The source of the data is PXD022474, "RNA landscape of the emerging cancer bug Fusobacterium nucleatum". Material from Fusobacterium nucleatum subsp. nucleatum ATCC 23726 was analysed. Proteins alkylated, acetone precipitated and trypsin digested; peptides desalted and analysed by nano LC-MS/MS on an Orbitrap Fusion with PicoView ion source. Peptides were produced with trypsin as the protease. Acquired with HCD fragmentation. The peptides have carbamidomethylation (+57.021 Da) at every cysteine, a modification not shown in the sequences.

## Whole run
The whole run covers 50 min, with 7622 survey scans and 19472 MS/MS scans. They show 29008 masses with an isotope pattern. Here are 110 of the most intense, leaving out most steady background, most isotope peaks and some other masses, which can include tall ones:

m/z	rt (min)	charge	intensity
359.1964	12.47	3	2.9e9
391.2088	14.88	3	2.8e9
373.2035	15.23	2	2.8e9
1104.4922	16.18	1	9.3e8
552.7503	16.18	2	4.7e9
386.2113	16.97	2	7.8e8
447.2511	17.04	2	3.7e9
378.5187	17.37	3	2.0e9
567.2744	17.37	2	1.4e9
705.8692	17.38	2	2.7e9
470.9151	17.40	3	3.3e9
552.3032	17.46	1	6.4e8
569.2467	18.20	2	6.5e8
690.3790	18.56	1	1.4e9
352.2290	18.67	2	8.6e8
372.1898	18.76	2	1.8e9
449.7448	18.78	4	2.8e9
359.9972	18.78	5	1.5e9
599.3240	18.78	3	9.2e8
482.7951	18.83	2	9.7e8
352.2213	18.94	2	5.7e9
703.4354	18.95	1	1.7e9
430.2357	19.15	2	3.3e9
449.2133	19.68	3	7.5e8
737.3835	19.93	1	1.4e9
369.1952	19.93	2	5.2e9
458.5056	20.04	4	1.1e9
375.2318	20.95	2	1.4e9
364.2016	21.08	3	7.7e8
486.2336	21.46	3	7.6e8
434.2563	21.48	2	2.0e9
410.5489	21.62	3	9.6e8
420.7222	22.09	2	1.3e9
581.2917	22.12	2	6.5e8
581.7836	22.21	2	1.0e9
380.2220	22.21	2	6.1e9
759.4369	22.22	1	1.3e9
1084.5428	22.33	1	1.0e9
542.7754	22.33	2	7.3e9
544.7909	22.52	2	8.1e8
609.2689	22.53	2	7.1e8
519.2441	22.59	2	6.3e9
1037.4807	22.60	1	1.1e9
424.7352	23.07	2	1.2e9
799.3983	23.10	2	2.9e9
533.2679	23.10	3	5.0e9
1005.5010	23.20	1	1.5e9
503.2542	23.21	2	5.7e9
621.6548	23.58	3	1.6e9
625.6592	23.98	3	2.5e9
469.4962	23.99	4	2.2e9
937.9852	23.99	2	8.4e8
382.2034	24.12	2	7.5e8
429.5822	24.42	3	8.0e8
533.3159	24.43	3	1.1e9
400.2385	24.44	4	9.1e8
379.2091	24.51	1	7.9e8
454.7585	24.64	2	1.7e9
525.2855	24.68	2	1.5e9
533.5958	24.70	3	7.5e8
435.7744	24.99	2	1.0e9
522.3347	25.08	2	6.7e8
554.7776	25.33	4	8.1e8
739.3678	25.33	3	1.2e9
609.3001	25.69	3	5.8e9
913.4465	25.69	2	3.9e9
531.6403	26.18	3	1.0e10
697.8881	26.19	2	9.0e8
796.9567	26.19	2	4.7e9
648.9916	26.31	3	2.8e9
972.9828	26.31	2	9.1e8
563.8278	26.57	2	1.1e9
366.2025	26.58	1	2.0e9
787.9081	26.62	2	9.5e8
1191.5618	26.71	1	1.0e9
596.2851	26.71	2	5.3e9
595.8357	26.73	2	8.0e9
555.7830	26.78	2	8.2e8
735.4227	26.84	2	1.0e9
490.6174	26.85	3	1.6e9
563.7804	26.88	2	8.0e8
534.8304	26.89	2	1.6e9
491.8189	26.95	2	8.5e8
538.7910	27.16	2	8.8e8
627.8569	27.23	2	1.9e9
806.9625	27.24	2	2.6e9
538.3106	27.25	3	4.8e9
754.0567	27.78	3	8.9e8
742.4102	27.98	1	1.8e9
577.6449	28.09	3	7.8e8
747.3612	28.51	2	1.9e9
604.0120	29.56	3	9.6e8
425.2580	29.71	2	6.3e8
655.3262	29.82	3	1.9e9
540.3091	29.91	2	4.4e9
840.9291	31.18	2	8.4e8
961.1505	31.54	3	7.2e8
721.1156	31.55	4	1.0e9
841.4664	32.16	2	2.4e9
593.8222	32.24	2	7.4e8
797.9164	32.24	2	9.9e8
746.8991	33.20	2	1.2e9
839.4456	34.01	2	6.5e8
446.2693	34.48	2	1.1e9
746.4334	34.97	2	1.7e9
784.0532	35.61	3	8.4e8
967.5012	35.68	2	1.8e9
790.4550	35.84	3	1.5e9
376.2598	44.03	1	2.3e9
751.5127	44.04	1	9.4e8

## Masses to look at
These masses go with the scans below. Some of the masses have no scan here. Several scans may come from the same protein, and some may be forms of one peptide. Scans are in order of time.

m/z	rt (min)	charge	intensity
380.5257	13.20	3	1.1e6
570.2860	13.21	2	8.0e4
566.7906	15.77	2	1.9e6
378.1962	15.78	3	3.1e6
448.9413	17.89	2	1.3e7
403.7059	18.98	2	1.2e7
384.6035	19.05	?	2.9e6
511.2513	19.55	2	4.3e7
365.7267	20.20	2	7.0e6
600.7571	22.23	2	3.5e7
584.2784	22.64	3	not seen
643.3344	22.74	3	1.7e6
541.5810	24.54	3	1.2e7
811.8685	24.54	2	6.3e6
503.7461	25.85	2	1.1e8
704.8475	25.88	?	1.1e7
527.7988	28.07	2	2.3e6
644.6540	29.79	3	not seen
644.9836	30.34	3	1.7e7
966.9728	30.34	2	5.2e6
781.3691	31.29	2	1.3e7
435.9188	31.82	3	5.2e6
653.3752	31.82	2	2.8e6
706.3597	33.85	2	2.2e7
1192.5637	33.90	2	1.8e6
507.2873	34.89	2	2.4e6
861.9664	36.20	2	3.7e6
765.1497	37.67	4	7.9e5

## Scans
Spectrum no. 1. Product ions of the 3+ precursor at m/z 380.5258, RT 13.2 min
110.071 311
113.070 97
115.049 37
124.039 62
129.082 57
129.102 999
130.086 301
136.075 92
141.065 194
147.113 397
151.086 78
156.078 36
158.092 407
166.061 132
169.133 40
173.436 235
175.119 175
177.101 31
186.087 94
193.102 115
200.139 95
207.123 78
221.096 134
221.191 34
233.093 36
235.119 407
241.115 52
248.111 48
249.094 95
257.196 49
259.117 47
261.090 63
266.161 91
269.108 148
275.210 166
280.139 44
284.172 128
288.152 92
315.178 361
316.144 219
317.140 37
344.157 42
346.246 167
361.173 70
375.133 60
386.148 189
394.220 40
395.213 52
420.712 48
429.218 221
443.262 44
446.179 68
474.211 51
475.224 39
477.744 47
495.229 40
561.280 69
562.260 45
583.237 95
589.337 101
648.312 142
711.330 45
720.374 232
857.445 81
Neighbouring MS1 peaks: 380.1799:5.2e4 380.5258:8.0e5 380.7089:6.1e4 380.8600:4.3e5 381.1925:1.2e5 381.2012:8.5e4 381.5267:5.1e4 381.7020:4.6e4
Candidate peptides:
  NAPHMENAKK (prob. 0.99)
Source protein: ABC transporter, solute-binding protein (HMPREF0397_0709, D5RBX4)
Peak assignments: 110.071: immonium H, 129.102: y1-H2O, 130.086: y1-NH3, 147.113: y1, 158.092: a2, 186.087: b2, 257.196: y2-H2O, 275.210: y2, 346.246: y3, 375.133: int(MEN), 420.712: y7-NH3²⁺, 429.218: y7²⁺, 443.262: y4-NH3, 477.744: y8²⁺, 589.337: y5, 720.374: y6, 857.445: y7

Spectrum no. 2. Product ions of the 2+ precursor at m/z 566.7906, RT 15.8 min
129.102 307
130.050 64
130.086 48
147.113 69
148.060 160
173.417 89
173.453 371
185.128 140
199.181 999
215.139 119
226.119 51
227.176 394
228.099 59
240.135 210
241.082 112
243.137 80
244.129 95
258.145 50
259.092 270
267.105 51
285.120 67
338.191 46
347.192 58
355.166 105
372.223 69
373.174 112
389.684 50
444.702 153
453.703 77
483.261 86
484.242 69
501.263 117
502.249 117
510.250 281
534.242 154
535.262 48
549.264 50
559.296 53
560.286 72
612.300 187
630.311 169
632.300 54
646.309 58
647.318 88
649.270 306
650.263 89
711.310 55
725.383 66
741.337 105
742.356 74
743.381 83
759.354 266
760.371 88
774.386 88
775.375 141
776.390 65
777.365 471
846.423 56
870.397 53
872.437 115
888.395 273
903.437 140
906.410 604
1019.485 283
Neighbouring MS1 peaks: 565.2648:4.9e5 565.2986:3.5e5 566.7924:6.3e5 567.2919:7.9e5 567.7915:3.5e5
Candidate peptides:
  ILEKDKEEE (prob. 0.99)
Source protein: HlyC/CorC family transporter (HMPREF0397_0525, D5RBE0)
Peak assignments: 130.050: y1-H2O, 148.060: y1, 199.181: a2, 215.139: int(LE-CO), 227.176: b2, 240.135: int(EK-H2O), 243.137: int(LE), 244.129: int(KD), 258.145: int(EK), 259.092: y2-H2O, 372.223: int(KDK), 373.174: int(EKD), 444.702: y7-H2O²⁺, 453.703: y7²⁺, 510.250: y8²⁺, 534.242: y4, 649.270: y5, 759.354: y6-H2O, 777.365: y6, 888.395: y7-H2O, 906.410: y7, 1019.485: y8

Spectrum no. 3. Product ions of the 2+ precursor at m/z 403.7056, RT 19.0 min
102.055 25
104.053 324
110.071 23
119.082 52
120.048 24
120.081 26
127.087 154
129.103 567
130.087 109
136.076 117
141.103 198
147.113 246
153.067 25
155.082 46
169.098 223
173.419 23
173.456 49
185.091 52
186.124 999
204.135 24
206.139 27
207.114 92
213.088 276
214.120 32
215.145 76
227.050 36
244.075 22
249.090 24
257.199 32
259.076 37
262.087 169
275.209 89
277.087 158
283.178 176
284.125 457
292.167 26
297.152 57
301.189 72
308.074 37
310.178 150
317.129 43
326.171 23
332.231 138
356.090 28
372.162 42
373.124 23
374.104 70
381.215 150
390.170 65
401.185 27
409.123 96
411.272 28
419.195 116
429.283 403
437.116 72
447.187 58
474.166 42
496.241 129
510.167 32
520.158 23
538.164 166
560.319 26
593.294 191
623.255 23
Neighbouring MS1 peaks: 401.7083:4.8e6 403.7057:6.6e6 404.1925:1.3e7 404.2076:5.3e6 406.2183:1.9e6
Candidate peptides:
  NVPDAYK (prob. 0.98)
Source protein: ABC transporter, solute-binding protein (HMPREF0397_0709, D5RBX4)
Peak assignments: 129.103: y1-H2O, 130.087: y1-NH3, 136.076: immonium Y, 147.113: y1, 186.124: a2, 214.120: b2, 283.178: a3, 284.125: int(PDA), 292.167: y2-H2O, 297.152: y5²⁺, 310.178: y2, 381.215: y3, 447.187: int(PDAY), 496.241: y4, 593.294: y5
Further peaks fit a co-eluting peptide: TCM(ox)ELMPGKK [z=3] - 262.087: b2, 275.209: y2, 332.231: y3, 409.123: b3, 429.283: y4, 538.164: b4

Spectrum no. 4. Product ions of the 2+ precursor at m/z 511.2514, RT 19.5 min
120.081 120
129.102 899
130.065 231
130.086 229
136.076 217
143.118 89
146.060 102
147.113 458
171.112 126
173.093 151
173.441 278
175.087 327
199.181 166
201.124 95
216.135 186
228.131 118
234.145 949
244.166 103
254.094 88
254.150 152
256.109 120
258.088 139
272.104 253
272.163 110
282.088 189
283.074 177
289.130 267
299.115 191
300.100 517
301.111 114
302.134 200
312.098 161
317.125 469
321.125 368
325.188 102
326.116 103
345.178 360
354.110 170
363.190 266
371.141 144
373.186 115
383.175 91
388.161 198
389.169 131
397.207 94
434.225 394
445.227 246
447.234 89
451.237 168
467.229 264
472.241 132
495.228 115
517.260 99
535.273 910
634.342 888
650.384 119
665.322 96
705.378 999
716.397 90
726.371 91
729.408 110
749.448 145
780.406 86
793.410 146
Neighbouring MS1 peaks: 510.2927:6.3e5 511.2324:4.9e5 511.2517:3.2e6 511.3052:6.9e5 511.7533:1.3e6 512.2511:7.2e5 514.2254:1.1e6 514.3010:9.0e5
Candidate peptides: unidentified

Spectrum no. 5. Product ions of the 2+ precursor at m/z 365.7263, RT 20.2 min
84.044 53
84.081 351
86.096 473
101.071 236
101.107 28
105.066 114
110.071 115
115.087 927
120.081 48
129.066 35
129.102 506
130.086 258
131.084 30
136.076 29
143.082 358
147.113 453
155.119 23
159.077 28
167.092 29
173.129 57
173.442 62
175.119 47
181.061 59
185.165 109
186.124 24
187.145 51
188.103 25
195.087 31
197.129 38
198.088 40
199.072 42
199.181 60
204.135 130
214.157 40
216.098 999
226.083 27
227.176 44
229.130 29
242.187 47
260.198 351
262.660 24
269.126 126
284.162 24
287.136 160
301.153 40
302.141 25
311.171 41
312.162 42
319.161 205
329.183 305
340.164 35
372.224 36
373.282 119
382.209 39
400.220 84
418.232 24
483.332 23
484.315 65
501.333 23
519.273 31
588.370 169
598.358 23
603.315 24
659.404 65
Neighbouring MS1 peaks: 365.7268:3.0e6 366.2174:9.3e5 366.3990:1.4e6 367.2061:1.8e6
Candidate peptides:
  AASQILK (prob. 0.99)
Source protein: Phosphate acetyltransferase (pta, D5RD20)
Peak assignments: 84.044: immonium Q-NH3, 84.081: immonium K-NH3, 86.096: immonium L/I, 101.071: immonium Q, 101.107: immonium K, 115.087: a2, 129.102: y1-H2O, 130.086: y1-NH3, 143.082: b2, 147.113: y1, 159.077: int(AS), 188.103: int(SQ-CO), 198.088: int(SQ-H2O), 199.181: int(IL-CO), 216.098: int(SQ), 227.176: int(IL), 242.187: y2-H2O, 260.198: y2, 269.126: int(ASQ-H2O), 287.136: int(ASQ), 311.171: int(SQI-H2O), 329.183: int(SQI), 340.164: b4-H2O, 373.282: y3, 400.220: int(ASQI), 483.332: y4-H2O, 484.315: y4-NH3, 588.370: y5, 659.404: y6

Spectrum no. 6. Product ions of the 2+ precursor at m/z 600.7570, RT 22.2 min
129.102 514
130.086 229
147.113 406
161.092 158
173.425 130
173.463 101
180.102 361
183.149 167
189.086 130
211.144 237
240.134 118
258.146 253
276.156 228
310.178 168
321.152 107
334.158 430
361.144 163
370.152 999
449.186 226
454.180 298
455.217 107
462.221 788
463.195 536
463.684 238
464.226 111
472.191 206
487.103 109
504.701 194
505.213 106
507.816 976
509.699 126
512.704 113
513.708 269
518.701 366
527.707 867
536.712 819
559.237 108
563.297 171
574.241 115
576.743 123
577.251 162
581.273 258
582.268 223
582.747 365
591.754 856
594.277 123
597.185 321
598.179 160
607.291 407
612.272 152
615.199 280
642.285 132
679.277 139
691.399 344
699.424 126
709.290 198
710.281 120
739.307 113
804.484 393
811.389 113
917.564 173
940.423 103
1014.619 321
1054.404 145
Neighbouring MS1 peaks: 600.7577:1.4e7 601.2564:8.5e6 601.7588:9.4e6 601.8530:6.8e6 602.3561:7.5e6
Candidate peptides: none found

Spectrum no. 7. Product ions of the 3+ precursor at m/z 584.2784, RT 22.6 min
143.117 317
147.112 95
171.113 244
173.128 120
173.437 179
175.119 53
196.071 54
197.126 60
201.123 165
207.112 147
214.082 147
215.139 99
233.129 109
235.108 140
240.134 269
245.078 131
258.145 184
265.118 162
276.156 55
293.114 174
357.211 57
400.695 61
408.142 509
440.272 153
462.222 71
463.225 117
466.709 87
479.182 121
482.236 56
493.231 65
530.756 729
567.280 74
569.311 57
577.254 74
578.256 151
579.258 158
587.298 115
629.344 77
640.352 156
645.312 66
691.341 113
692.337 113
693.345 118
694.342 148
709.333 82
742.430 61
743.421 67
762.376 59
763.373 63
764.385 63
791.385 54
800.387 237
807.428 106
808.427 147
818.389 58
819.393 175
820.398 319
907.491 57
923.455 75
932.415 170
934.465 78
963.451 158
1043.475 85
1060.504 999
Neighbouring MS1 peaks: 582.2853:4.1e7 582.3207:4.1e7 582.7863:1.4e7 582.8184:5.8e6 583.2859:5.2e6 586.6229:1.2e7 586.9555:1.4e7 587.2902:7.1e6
Candidate peptides:
  VAYEDIPYCAEHRK (prob. 0.99)
Source protein: ABC transporter, solute-binding protein (HMPREF0397_0709, D5RBX4)
Peak assignments: 143.117: a2, 147.112: y1, 171.113: b2, 207.112: int(AY-CO), 235.108: int(AY), 245.078: int(ED), 265.118: int(YE-CO), 276.156: y4-H2O²⁺, 293.114: int(YE), 400.695: y6²⁺, 408.142: int(YED), 440.272: y3, 463.225: b4, 479.182: int(AYED), 482.236: y7²⁺, 530.756: y8²⁺, 569.311: y4, 578.256: b5, 587.298: y9²⁺, 640.352: y5, 691.341: b6, 709.333: y11²⁺, 800.387: y6, 963.451: y7, 1043.475: y8-NH3, 1060.504: y8

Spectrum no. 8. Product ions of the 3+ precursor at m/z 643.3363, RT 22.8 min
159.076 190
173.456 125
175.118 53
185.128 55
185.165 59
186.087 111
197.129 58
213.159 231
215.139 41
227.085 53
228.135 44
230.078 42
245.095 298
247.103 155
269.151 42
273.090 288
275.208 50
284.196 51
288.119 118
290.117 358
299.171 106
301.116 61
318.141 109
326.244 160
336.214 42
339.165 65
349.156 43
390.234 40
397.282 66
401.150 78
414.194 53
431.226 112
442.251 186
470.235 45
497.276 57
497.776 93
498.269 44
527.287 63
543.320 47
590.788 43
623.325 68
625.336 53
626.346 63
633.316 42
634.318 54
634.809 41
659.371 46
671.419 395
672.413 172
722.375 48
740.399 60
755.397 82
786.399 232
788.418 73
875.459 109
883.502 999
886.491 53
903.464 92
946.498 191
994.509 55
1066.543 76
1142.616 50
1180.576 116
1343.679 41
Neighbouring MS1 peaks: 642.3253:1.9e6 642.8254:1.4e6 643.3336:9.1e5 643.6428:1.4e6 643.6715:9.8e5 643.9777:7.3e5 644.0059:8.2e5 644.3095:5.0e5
Candidate peptides:
  KIM(ox)YAYPVASEENIKR (prob. 0.90)
Source protein: Alanine racemase domain protein (HMPREF0397_0197, D5RAG2)
Peak assignments: 175.118: y1, 623.325: b5, 659.371: y5, 786.399: b6, 788.418: y6, 875.459: y7, 946.498: y8, 1142.616: y10

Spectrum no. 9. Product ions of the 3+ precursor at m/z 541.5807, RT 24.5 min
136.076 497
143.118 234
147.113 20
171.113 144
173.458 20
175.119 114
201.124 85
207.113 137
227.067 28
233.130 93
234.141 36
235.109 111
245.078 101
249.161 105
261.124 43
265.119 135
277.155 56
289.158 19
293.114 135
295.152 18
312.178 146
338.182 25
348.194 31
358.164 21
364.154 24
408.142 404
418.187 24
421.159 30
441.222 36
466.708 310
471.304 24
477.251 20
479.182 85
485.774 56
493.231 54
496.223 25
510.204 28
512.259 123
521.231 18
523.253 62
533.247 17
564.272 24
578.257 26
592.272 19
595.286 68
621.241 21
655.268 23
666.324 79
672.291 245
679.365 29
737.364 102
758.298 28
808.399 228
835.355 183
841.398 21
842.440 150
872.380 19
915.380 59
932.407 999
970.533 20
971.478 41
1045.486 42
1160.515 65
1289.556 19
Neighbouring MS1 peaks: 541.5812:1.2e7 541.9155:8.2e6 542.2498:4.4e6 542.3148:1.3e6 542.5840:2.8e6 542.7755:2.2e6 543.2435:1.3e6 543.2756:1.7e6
Against scan 7, this peptide measures about 128.09 Da lighter. Shared peaks include scan 7's b2. Shifted by that mass: scan 7's y3 to 312.178 (y2 here), y4 to 441.222 (y3 here), y5 to 512.259 (y4 here), y6 to 672.291 (y5 here), y7 to 835.355 (y6 here).
Candidate peptides:
  VAYEDIPYCAEHR (prob. 0.99)
Source protein: ABC transporter, solute-binding protein (HMPREF0397_0709, D5RBX4)
Peak assignments: 136.076: immonium Y, 143.118: a2, 171.113: b2, 175.119: y1, 207.113: int(AY-CO), 227.067: int(ED-H2O), 233.130: int(PY-CO), 235.109: int(AY), 245.078: int(ED), 261.124: int(PY), 265.119: int(YE-CO), 293.114: int(YE), 295.152: y2-NH3, 312.178: y2, 358.164: int(EDI), 364.154: int(AYE), 408.142: int(YED), 421.159: int(PYC), 441.222: y3, 466.708: y7²⁺, 479.182: int(AYED), 512.259: y4, 523.253: y8²⁺, 655.268: y5-NH3, 672.291: y5, 758.298: int(PYCAEH), 835.355: y6, 915.380: y7-NH3, 932.407: y7, 1045.486: y8, 1160.515: y9, 1289.556: y10

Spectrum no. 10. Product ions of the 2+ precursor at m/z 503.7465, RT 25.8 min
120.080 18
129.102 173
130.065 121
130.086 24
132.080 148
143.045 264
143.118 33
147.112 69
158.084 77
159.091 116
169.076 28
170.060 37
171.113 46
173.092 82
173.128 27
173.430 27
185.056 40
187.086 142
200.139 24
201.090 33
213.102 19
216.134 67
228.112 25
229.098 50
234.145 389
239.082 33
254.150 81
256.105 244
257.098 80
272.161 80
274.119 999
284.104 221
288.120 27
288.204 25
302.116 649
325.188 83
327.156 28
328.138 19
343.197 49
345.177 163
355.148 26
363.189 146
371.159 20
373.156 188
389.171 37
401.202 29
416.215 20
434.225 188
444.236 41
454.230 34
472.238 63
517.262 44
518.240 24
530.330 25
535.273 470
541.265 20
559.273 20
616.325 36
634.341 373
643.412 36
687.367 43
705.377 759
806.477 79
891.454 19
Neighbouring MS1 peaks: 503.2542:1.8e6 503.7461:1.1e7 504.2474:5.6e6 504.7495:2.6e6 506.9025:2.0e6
Candidate peptides: no peptide assigned

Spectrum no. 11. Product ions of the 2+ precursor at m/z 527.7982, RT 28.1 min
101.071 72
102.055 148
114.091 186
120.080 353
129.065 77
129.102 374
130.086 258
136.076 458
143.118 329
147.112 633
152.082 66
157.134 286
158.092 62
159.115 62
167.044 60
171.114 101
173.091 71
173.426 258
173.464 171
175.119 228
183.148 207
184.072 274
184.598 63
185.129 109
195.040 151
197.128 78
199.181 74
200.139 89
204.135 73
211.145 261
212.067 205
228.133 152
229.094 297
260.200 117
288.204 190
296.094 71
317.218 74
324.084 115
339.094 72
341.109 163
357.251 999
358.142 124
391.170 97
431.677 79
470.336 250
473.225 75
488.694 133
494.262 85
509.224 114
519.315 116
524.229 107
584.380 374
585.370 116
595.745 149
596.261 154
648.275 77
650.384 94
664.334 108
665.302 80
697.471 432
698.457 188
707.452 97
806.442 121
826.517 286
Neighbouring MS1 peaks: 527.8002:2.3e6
Candidate peptides:
  NNELNLPIK (prob. 0.99)
Source protein: HlyC/CorC family transporter (HMPREF0397_0525, D5RBE0)
Peak assignments: 102.055: immonium E, 129.102: y1-H2O, 130.086: y1-NH3, 147.112: y1, 212.067: b2-NH3, 229.094: b2, 260.200: y2, 341.109: b3-NH3, 357.251: y3, 358.142: b3, 470.336: y4, 584.380: y5, 697.471: y6, 826.517: y7

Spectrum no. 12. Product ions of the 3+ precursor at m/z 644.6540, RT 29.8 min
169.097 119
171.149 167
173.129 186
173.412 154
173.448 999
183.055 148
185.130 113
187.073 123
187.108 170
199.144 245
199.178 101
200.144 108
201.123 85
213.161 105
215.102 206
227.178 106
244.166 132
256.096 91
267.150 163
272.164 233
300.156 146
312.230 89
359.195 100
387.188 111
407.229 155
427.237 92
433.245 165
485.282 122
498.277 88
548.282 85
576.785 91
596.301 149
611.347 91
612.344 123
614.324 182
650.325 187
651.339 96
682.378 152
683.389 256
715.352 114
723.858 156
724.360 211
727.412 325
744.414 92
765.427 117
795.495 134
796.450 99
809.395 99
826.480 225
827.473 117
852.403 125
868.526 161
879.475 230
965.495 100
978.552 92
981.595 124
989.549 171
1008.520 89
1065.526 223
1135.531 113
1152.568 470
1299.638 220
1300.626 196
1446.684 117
Candidate peptides:
  VDTGLFFSGENGYRIEK (prob. 0.99)
Source protein: Oxidoreductase, 2-nitropropane dioxygenase family protein (HMPREF0397_0307, D5RAS2)
Peak assignments: 187.108: a2, 215.102: b2, 387.188: int(DTGL), 576.785: y10²⁺, 650.325: y11²⁺, 715.352: y12-NH3²⁺, 723.858: y12²⁺, 724.360: y12²⁺ isotope, 765.427: y6, 879.475: y7, 1008.520: y8, 1065.526: y9, 1135.531: y10-NH3, 1152.568: y10, 1299.638: y11, 1446.684: y12

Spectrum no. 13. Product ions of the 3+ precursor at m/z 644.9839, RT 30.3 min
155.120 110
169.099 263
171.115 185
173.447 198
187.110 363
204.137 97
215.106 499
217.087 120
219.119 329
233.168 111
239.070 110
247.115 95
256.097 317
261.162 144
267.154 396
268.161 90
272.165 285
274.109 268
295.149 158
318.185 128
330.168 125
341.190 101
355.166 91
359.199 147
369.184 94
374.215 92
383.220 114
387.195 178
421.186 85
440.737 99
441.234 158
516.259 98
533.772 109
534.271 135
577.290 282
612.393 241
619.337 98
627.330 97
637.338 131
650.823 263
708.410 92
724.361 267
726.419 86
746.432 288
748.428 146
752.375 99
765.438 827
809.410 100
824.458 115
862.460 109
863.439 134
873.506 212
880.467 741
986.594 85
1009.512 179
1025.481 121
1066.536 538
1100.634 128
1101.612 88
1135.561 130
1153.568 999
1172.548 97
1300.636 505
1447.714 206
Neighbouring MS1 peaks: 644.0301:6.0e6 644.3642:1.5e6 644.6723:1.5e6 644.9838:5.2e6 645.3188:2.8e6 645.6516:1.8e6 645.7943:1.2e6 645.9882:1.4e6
Compared with scan 12, the neutral mass is about 0.99 Da heavier. The peaks in common include that scan's b2 and y6. Moved by the same mass, divided by the ion's charge: scan 12's y7 to 880.467, y8 to 1009.512, y9 to 1066.536, y10 to 1153.568, y10²⁺ to 577.290.
Candidate peptides:
  VDTGLFFSGEN(deam)GYRIEK (prob. 0.99)
Source protein: Oxidoreductase, 2-nitropropane dioxygenase family protein (HMPREF0397_0307, D5RAS2)
Peak assignments: 171.115: int(GL), 187.110: a2, 215.106: b2, 217.087: int(DT), 233.168: int(LF-CO), 256.097: int(DTG-H2O), 261.162: int(LF), 267.154: int(FF-CO), 272.165: int(TGL), 274.109: int(DTG), 295.149: int(FF), 318.185: int(GLF), 355.166: b4-H2O, 374.215: y6-H2O²⁺, 383.220: y6²⁺, 387.195: int(DTGL), 440.737: y7²⁺, 533.772: y9²⁺, 534.271: y9²⁺ isotope, 577.290: y10²⁺, 650.823: y11²⁺, 708.410: y5, 724.361: y12²⁺, 765.438: y6, 809.410: y14²⁺, 862.460: y7-H2O, 863.439: y7-NH3, 880.467: y7, 1009.512: y8, 1066.536: y9, 1135.561: y10-H2O, 1153.568: y10, 1300.636: y11, 1447.714: y12

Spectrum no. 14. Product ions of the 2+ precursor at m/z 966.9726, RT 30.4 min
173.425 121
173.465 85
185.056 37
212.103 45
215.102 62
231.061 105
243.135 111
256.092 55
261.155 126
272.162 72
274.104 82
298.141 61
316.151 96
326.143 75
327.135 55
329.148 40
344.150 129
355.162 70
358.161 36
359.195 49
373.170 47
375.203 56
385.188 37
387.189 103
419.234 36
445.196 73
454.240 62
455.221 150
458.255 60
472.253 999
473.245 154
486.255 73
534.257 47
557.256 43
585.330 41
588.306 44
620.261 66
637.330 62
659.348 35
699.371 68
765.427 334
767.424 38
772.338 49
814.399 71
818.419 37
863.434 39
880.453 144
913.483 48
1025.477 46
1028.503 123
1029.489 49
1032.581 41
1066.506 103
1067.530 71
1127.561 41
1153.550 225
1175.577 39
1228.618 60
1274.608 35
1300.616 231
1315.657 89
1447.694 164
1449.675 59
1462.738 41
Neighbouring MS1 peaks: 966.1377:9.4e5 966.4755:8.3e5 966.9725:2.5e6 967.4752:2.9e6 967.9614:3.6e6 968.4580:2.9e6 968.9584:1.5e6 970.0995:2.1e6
The same neutral mass as scan 13, at another charge and at about the same time. Shared peaks include scan 13's b2, y6, y7, y10, y11 and y12.
Candidate peptides:
  VDTGLFFSGEN(deam)GYRIEK (prob. 0.95)
Source protein: Oxidoreductase, 2-nitropropane dioxygenase family protein (HMPREF0397_0307, D5RAS2)
Peak assignments: 215.102: b2, 256.092: int(DTG-H2O), 272.162: int(TGL), 274.104: int(DTG), 298.141: b3-H2O, 316.151: b3, 355.162: b4-H2O, 373.170: b4, 387.189: int(DTGL), 486.255: b5, 765.427: y6, 863.434: y7-NH3, 880.453: y7, 1066.506: y9, 1153.550: y10, 1300.616: y11, 1447.694: y12

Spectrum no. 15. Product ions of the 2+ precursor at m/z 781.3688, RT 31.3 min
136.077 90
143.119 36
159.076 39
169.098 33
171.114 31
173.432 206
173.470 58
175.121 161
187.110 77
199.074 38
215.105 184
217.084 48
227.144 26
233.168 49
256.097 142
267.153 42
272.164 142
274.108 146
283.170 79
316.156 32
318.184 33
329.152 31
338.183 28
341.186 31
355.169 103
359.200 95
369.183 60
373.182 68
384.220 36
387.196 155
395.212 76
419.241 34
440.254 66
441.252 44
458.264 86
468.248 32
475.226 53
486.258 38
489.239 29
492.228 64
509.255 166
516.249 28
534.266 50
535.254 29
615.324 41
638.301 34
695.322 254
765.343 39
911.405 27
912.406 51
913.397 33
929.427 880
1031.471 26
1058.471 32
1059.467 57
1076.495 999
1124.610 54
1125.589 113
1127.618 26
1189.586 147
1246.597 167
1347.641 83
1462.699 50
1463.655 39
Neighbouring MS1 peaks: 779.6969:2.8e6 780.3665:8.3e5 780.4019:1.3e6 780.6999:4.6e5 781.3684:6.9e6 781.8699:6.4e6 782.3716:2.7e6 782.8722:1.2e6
Against scan 12, this peptide measures about 370.22 Da lighter. Shared peaks include that scan's b2. Moved by the same mass: scan 12's y6 to 395.212 (y3 here), y7 to 509.255 (y4 here), y8 to 638.301 (y5 here), y9 to 695.322 (y6 here), y11 to 929.427 (y8 here).
Candidate peptides:
  VDTGLFFSGENGYR (prob. 0.99)
Source protein: Oxidoreductase, 2-nitropropane dioxygenase family protein (HMPREF0397_0307, D5RAS2)
Peak assignments: 136.077: immonium Y, 143.119: int(GL-CO), 171.114: int(GL), 175.121: y1, 187.110: a2, 199.074: int(DT-H2O), 215.105: b2, 217.084: int(DT), 256.097: int(DTG-H2O), 272.164: int(TGL), 274.108: int(DTG), 316.156: b3, 318.184: int(GLF), 338.183: y2, 355.169: b4-H2O, 373.182: b4, 387.196: int(DTGL), 395.212: y3, 458.264: a5, 468.248: b5-H2O, 486.258: b5, 492.228: y4-NH3, 509.255: y4, 615.324: b6-H2O, 638.301: y5, 695.322: y6, 911.405: y8-H2O, 912.406: y8-NH3, 929.427: y8, 1058.471: y9-H2O, 1059.467: y9-NH3, 1076.495: y9, 1189.586: y10, 1246.597: y11, 1347.641: y12, 1462.699: y13

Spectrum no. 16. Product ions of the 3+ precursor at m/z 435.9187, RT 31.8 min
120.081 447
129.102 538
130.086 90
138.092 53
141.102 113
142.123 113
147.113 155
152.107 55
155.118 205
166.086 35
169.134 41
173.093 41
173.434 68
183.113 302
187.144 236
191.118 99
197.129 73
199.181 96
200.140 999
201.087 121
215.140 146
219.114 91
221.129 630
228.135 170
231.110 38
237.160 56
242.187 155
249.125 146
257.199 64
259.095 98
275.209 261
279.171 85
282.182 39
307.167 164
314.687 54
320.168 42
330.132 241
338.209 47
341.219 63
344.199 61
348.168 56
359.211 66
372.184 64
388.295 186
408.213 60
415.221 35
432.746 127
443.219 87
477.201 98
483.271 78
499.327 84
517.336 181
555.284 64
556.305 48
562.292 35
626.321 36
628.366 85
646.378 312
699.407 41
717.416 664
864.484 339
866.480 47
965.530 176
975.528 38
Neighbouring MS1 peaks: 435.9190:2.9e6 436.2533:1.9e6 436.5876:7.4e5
Candidate peptides:
  NLLTFAEELKK (prob. 0.99)
Source protein: Alanine racemase domain protein (HMPREF0397_0197, D5RAG2)
Peak assignments: 120.081: immonium F, 129.102: y1-H2O, 130.086: y1-NH3, 147.113: y1, 173.093: int(AE-CO), 187.144: int(LT-CO), 191.118: int(FA-CO), 197.129: int(LT-H2O), 200.140: a2, 201.087: int(AE), 215.140: int(LT), 219.114: int(FA), 221.129: int(TF-CO), 228.135: b2, 242.187: int(LK), 249.125: int(TF), 257.199: y2-H2O, 259.095: int(EE), 275.209: y2, 314.687: y5-H2O²⁺, 330.132: int(AEE), 341.219: b3, 359.211: y6²⁺, 388.295: y3, 432.746: y7²⁺, 477.201: int(FAEE), 483.271: y8²⁺, 499.327: y4-H2O, 517.336: y4, 628.366: y5-H2O, 646.378: y5, 699.407: y6-H2O, 717.416: y6, 864.484: y7, 965.530: y8

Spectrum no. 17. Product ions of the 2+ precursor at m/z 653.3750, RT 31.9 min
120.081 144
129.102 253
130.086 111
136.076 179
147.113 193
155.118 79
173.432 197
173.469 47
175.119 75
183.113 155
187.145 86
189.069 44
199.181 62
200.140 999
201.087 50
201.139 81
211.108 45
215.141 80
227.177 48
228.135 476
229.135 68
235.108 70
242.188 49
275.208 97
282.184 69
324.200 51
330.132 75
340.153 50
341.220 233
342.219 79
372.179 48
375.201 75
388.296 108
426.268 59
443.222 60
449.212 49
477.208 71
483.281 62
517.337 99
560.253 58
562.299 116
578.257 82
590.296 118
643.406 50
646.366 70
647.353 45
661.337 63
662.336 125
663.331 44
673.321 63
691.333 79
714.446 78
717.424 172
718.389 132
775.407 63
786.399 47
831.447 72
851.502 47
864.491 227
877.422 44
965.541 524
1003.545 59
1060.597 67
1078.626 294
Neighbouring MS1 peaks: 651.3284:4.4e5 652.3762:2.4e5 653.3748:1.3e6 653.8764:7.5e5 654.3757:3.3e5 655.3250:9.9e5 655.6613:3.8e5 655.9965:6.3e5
Same neutral mass as scan 16, at another charge and at about the same time. Shared peaks include that scan's y1, y2, y3, y4, y5, y6, y7 and y8.
Candidate peptides:
  NLLTFAEELKK (prob. 0.99)
Source protein: Alanine racemase domain protein (HMPREF0397_0197, D5RAG2)
Peak assignments: 120.081: immonium F, 129.102: y1-H2O, 130.086: y1-NH3, 147.113: y1, 187.145: int(LT-CO), 199.181: int(LL-CO), 200.140: a2, 201.087: int(AE), 211.108: b2-NH3, 215.141: int(LT), 227.177: int(LL), 228.135: b2, 242.188: int(LK), 275.208: y2, 330.132: int(AEE), 341.220: b3, 372.179: int(EEL), 388.296: y3, 517.337: y4, 646.366: y5, 717.424: y6, 864.491: y7, 965.541: y8, 1060.597: y9-H2O, 1078.626: y9

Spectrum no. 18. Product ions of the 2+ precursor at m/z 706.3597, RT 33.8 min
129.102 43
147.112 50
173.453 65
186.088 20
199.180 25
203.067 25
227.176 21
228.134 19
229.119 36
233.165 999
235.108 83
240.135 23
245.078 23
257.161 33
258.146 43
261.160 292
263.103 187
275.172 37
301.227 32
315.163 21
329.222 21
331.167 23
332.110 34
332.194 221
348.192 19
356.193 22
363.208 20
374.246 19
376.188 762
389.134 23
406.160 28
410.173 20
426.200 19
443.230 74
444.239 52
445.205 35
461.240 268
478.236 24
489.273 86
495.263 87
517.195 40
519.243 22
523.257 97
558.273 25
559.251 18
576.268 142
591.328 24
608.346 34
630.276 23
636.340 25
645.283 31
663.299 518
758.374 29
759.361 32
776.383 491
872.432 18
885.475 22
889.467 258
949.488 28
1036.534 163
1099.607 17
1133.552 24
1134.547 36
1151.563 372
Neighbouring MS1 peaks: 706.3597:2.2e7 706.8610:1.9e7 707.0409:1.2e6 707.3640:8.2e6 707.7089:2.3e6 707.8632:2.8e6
Candidate peptides:
  FIDFLISDEGQK (prob. 0.99)
Source protein: ABC transporter, solute-binding protein (HMPREF0397_0709, D5RBX4)
Peak assignments: 129.102: y1-H2O, 147.112: y1, 186.088: int(GQ), 199.180: int(LI-CO), 203.067: int(SD), 227.176: int(LI), 229.119: int(ID), 233.165: a2, 235.108: int(DF-CO), 245.078: int(DE), 257.161: y2-H2O, 258.146: y2-NH3, 261.160: b2, 263.103: int(DF), 275.172: y2, 332.110: int(SDE), 332.194: y3, 348.192: a3, 374.246: int(FLI), 376.188: b3, 389.134: int(SDEG), 443.230: y4-H2O, 461.240: y4, 489.273: int(IDFL), 495.263: a4, 523.257: b4, 576.268: y5, 608.346: a5, 636.340: b5, 645.283: y6-H2O, 663.299: y6, 758.374: y7-H2O, 759.361: y7-NH3, 776.383: y7, 872.432: y8-NH3, 889.467: y8, 1036.534: y9, 1133.552: y10-H2O, 1134.547: y10-NH3, 1151.563: y10

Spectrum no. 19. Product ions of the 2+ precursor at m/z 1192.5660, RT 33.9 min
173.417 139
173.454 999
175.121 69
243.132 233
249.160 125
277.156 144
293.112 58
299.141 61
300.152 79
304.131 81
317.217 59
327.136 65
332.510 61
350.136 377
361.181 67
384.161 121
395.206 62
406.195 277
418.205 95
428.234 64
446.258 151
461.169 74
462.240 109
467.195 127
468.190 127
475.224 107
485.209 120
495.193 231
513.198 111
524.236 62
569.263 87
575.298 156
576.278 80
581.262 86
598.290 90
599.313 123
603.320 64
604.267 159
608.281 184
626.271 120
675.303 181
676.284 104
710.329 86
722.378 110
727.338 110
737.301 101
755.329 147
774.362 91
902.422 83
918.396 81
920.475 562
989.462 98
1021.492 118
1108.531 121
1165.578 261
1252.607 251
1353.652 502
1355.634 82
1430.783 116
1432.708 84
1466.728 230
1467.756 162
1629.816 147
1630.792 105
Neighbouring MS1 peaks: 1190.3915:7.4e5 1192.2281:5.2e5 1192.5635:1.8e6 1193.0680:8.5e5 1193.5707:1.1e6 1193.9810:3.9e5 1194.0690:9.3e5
Candidate peptides:
  EGYYLEYITSGSTPTFEEAVK (prob. 0.99)
Source protein: Alanine racemase domain protein (HMPREF0397_0197, D5RAG2)
Peak assignments: 243.132: int(LE), 249.160: int(YL-CO), 277.156: int(YL), 293.112: int(EY), 299.141: int(YY-CO), 317.217: y3, 327.136: int(YY), 350.136: b3, 406.195: int(YLE), 446.258: y4, 495.193: b4-H2O, 513.198: b4, 569.263: int(YYLE), 575.298: y5, 598.290: a5, 608.281: b5-H2O, 626.271: b5, 675.303: int(PTFEEA), 722.378: y6, 737.301: b6-H2O, 755.329: b6, 918.396: b7, 920.475: y8, 1108.531: y10, 1165.578: y11, 1252.607: y12, 1353.652: y13, 1466.728: y14, 1629.816: y15

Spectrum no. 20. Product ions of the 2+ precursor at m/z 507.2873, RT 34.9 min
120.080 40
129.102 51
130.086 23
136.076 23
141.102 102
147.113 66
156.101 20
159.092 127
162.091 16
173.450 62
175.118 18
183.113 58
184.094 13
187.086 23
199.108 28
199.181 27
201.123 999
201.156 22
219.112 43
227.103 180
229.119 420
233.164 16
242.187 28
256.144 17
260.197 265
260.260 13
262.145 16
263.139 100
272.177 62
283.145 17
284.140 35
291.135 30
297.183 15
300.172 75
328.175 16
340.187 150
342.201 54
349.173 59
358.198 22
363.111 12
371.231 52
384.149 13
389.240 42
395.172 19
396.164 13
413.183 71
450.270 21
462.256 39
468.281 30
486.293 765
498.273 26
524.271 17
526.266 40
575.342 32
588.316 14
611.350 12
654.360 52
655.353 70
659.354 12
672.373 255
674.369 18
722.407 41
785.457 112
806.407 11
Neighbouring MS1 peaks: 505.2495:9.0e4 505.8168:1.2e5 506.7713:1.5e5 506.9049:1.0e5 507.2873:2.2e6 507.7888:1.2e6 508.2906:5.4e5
Candidate peptides:
  DLLWPELK (prob. 0.99)
Source protein: ABC transporter, solute-binding protein (HMPREF0397_0709, D5RBX4)
Peak assignments: 129.102: y1-H2O, 130.086: y1-NH3, 147.113: y1, 159.092: immonium W, 199.108: int(PE-CO), 201.123: a2, 227.103: int(PE), 229.119: b2, 242.187: y2-H2O, 256.144: int(WP-CO), 260.197: y2, 272.177: int(LW-CO), 284.140: int(WP), 300.172: int(LW), 328.175: y5-NH3²⁺, 340.187: int(PEL), 342.201: b3, 371.231: y3-H2O, 389.240: y3, 395.172: int(WPE-H2O), 413.183: int(WPE), 468.281: y4-H2O, 486.293: y4, 526.266: int(LWPE), 654.360: y5-H2O, 672.373: y5, 785.457: y6

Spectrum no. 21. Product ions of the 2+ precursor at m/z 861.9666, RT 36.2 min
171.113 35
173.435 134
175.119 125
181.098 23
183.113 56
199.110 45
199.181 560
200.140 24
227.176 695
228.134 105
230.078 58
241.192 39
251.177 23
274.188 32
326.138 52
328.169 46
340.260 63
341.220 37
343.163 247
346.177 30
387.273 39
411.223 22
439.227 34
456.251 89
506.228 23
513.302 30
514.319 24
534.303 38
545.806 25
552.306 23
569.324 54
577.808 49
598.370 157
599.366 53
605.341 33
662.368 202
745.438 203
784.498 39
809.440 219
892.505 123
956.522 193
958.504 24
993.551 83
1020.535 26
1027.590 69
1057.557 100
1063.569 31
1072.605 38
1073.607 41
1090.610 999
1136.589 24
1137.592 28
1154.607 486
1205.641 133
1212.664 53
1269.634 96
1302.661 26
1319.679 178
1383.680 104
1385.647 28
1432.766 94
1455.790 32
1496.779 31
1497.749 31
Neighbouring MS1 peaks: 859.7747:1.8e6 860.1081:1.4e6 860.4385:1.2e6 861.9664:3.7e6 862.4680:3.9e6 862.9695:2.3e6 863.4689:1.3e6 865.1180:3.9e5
Candidate peptides:
  ILLNDPTFFGAM(ox)LVR (prob. 0.99)
Source protein: Phosphate acetyltransferase (pta, D5RD20)
Peak assignments: 171.113: int(PT-CO), 175.119: y1, 181.098: int(PT-H2O), 199.110: int(PT), 199.181: a2, 200.140: int(LN-CO), 227.176: b2, 228.134: int(LN), 230.078: int(ND), 274.188: y2, 328.169: int(PTF-H2O), 340.260: b3, 341.220: int(LLN), 343.163: int(LND), 346.177: int(PTF), 387.273: y3, 534.303: y4, 545.806: y10-CH4SO²⁺, 552.306: b5-NH3, 577.808: y10²⁺, 598.370: y6-CH4SO, 605.341: y5, 662.368: y6, 745.438: y7-CH4SO, 809.440: y7, 892.505: y8-CH4SO, 993.551: y9-CH4SO, 1057.557: y9, 1090.610: y10-CH4SO, 1136.589: y10-H2O, 1137.592: y10-NH3, 1154.607: y10, 1205.641: y11-CH4SO, 1269.634: y11, 1319.679: y12-CH4SO, 1383.680: y12, 1432.766: y13-CH4SO

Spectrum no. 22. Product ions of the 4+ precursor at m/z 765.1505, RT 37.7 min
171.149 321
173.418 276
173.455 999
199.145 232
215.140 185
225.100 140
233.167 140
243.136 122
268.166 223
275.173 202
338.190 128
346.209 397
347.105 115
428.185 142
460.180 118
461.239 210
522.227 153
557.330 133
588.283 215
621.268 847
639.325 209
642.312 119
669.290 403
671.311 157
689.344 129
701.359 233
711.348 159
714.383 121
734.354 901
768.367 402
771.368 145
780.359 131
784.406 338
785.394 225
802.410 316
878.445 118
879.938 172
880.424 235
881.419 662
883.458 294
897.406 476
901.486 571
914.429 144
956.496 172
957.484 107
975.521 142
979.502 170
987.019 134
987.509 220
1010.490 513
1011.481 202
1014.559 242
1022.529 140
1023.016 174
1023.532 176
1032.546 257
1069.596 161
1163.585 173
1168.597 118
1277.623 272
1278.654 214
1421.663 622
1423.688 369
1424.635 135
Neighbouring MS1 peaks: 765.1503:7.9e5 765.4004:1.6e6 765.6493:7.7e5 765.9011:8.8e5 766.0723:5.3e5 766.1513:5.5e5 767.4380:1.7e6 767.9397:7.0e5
Candidate peptides:
  IKDCALTVLATIISHPSENLFICDAGAK (prob. 0.99)
Source protein: Alanine racemase domain protein (HMPREF0397_0197, D5RAG2)
Peak assignments: 215.140: int(LT), 225.100: int(SH), 275.173: y3, 346.209: y4, 347.105: int(DCA), 461.239: y5, 588.283: b5, 621.268: y6, 701.359: b6, 711.348: y13²⁺, 734.354: y7, 771.368: y14-NH3²⁺, 784.406: b7-H2O, 785.394: b7-NH3, 802.410: b7, 879.938: y16²⁺, 881.419: y8, 883.458: b8-H2O, 901.486: b8, 975.521: b18²⁺, 1014.559: b9, 1022.529: y19²⁺, 1023.532: b19-H2O²⁺, 1032.546: b19²⁺, 1421.663: y13

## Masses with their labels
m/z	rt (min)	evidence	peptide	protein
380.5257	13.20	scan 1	NAPHMENAKK	ABC transporter, solute-binding protein (D5RBX4)
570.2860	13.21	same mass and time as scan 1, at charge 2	NAPHMENAKK	ABC transporter, solute-binding protein (D5RBX4)
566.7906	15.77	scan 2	ILEKDKEEE	HlyC/CorC family transporter (D5RBE0)
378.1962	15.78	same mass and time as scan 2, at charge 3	ILEKDKEEE	HlyC/CorC family transporter (D5RBE0)
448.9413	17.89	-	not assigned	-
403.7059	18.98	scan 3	NVPDAYK	ABC transporter, solute-binding protein (D5RBX4)
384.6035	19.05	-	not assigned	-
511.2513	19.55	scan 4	not assigned	-
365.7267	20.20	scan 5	AASQILK	pta
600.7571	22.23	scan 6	not assigned	-
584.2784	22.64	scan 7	VAYEDIPYCAEHRK	ABC transporter, solute-binding protein (D5RBX4)
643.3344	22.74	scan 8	KIM(ox)YAYPVASEENIKR	Alanine racemase domain protein (D5RAG2)
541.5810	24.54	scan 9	VAYEDIPYCAEHR	ABC transporter, solute-binding protein (D5RBX4)
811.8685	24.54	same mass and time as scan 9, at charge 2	VAYEDIPYCAEHR	ABC transporter, solute-binding protein (D5RBX4)
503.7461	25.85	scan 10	not assigned	-
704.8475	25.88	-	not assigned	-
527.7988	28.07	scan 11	NNELNLPIK	HlyC/CorC family transporter (D5RBE0)
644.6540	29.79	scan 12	VDTGLFFSGENGYRIEK	Oxidoreductase, 2-nitropropane dioxygenase family protein (D5RAS2)
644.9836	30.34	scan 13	VDTGLFFSGEN(deam)GYRIEK	Oxidoreductase, 2-nitropropane dioxygenase family protein (D5RAS2)
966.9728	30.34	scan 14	VDTGLFFSGEN(deam)GYRIEK	Oxidoreductase, 2-nitropropane dioxygenase family protein (D5RAS2)
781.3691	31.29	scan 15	VDTGLFFSGENGYR	Oxidoreductase, 2-nitropropane dioxygenase family protein (D5RAS2)
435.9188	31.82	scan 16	NLLTFAEELKK	Alanine racemase domain protein (D5RAG2)
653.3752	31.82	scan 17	NLLTFAEELKK	Alanine racemase domain protein (D5RAG2)
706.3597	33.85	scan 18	FIDFLISDEGQK	ABC transporter, solute-binding protein (D5RBX4)
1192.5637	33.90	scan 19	EGYYLEYITSGSTPTFEEAVK	Alanine racemase domain protein (D5RAG2)
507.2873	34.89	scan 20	DLLWPELK	ABC transporter, solute-binding protein (D5RBX4)
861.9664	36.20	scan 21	ILLNDPTFFGAM(ox)LVR	pta
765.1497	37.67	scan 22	IKDCALTVLATIISHPSENLFICDAGAK	Alanine racemase domain protein (D5RAG2)

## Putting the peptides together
- Scans 1, 3, 7, 9, 18 and 20: 6 peptides of ABC transporter, solute-binding protein (HMPREF0397_0709, D5RBX4). These scans cover residues 118-124, 163-170, 277-298 and 327-340 of its 352 residues.
- Scans 2 and 11: 2 peptides of HlyC/CorC family transporter (HMPREF0397_0525, D5RBE0). These scans cover residues 254-262 and 408-416 of its 416 residues.
- Scans 5 and 21: 2 peptides of Phosphate acetyltransferase (pta, D5RD20). These scans cover residues 31-37 and 101-115 of its 334 residues.
- Scans 8, 16, 17, 19 and 22: 4 peptides of Alanine racemase domain protein (HMPREF0397_0197, D5RAG2). These scans cover residues 78-93, 146-156, 202-222 and 249-276 of its 369 residues.
- Scans 12, 13, 14 and 15: 2 peptides of Oxidoreductase, 2-nitropropane dioxygenase family protein (HMPREF0397_0307, D5RAS2). These scans cover residues 331-347 of its 382 residues.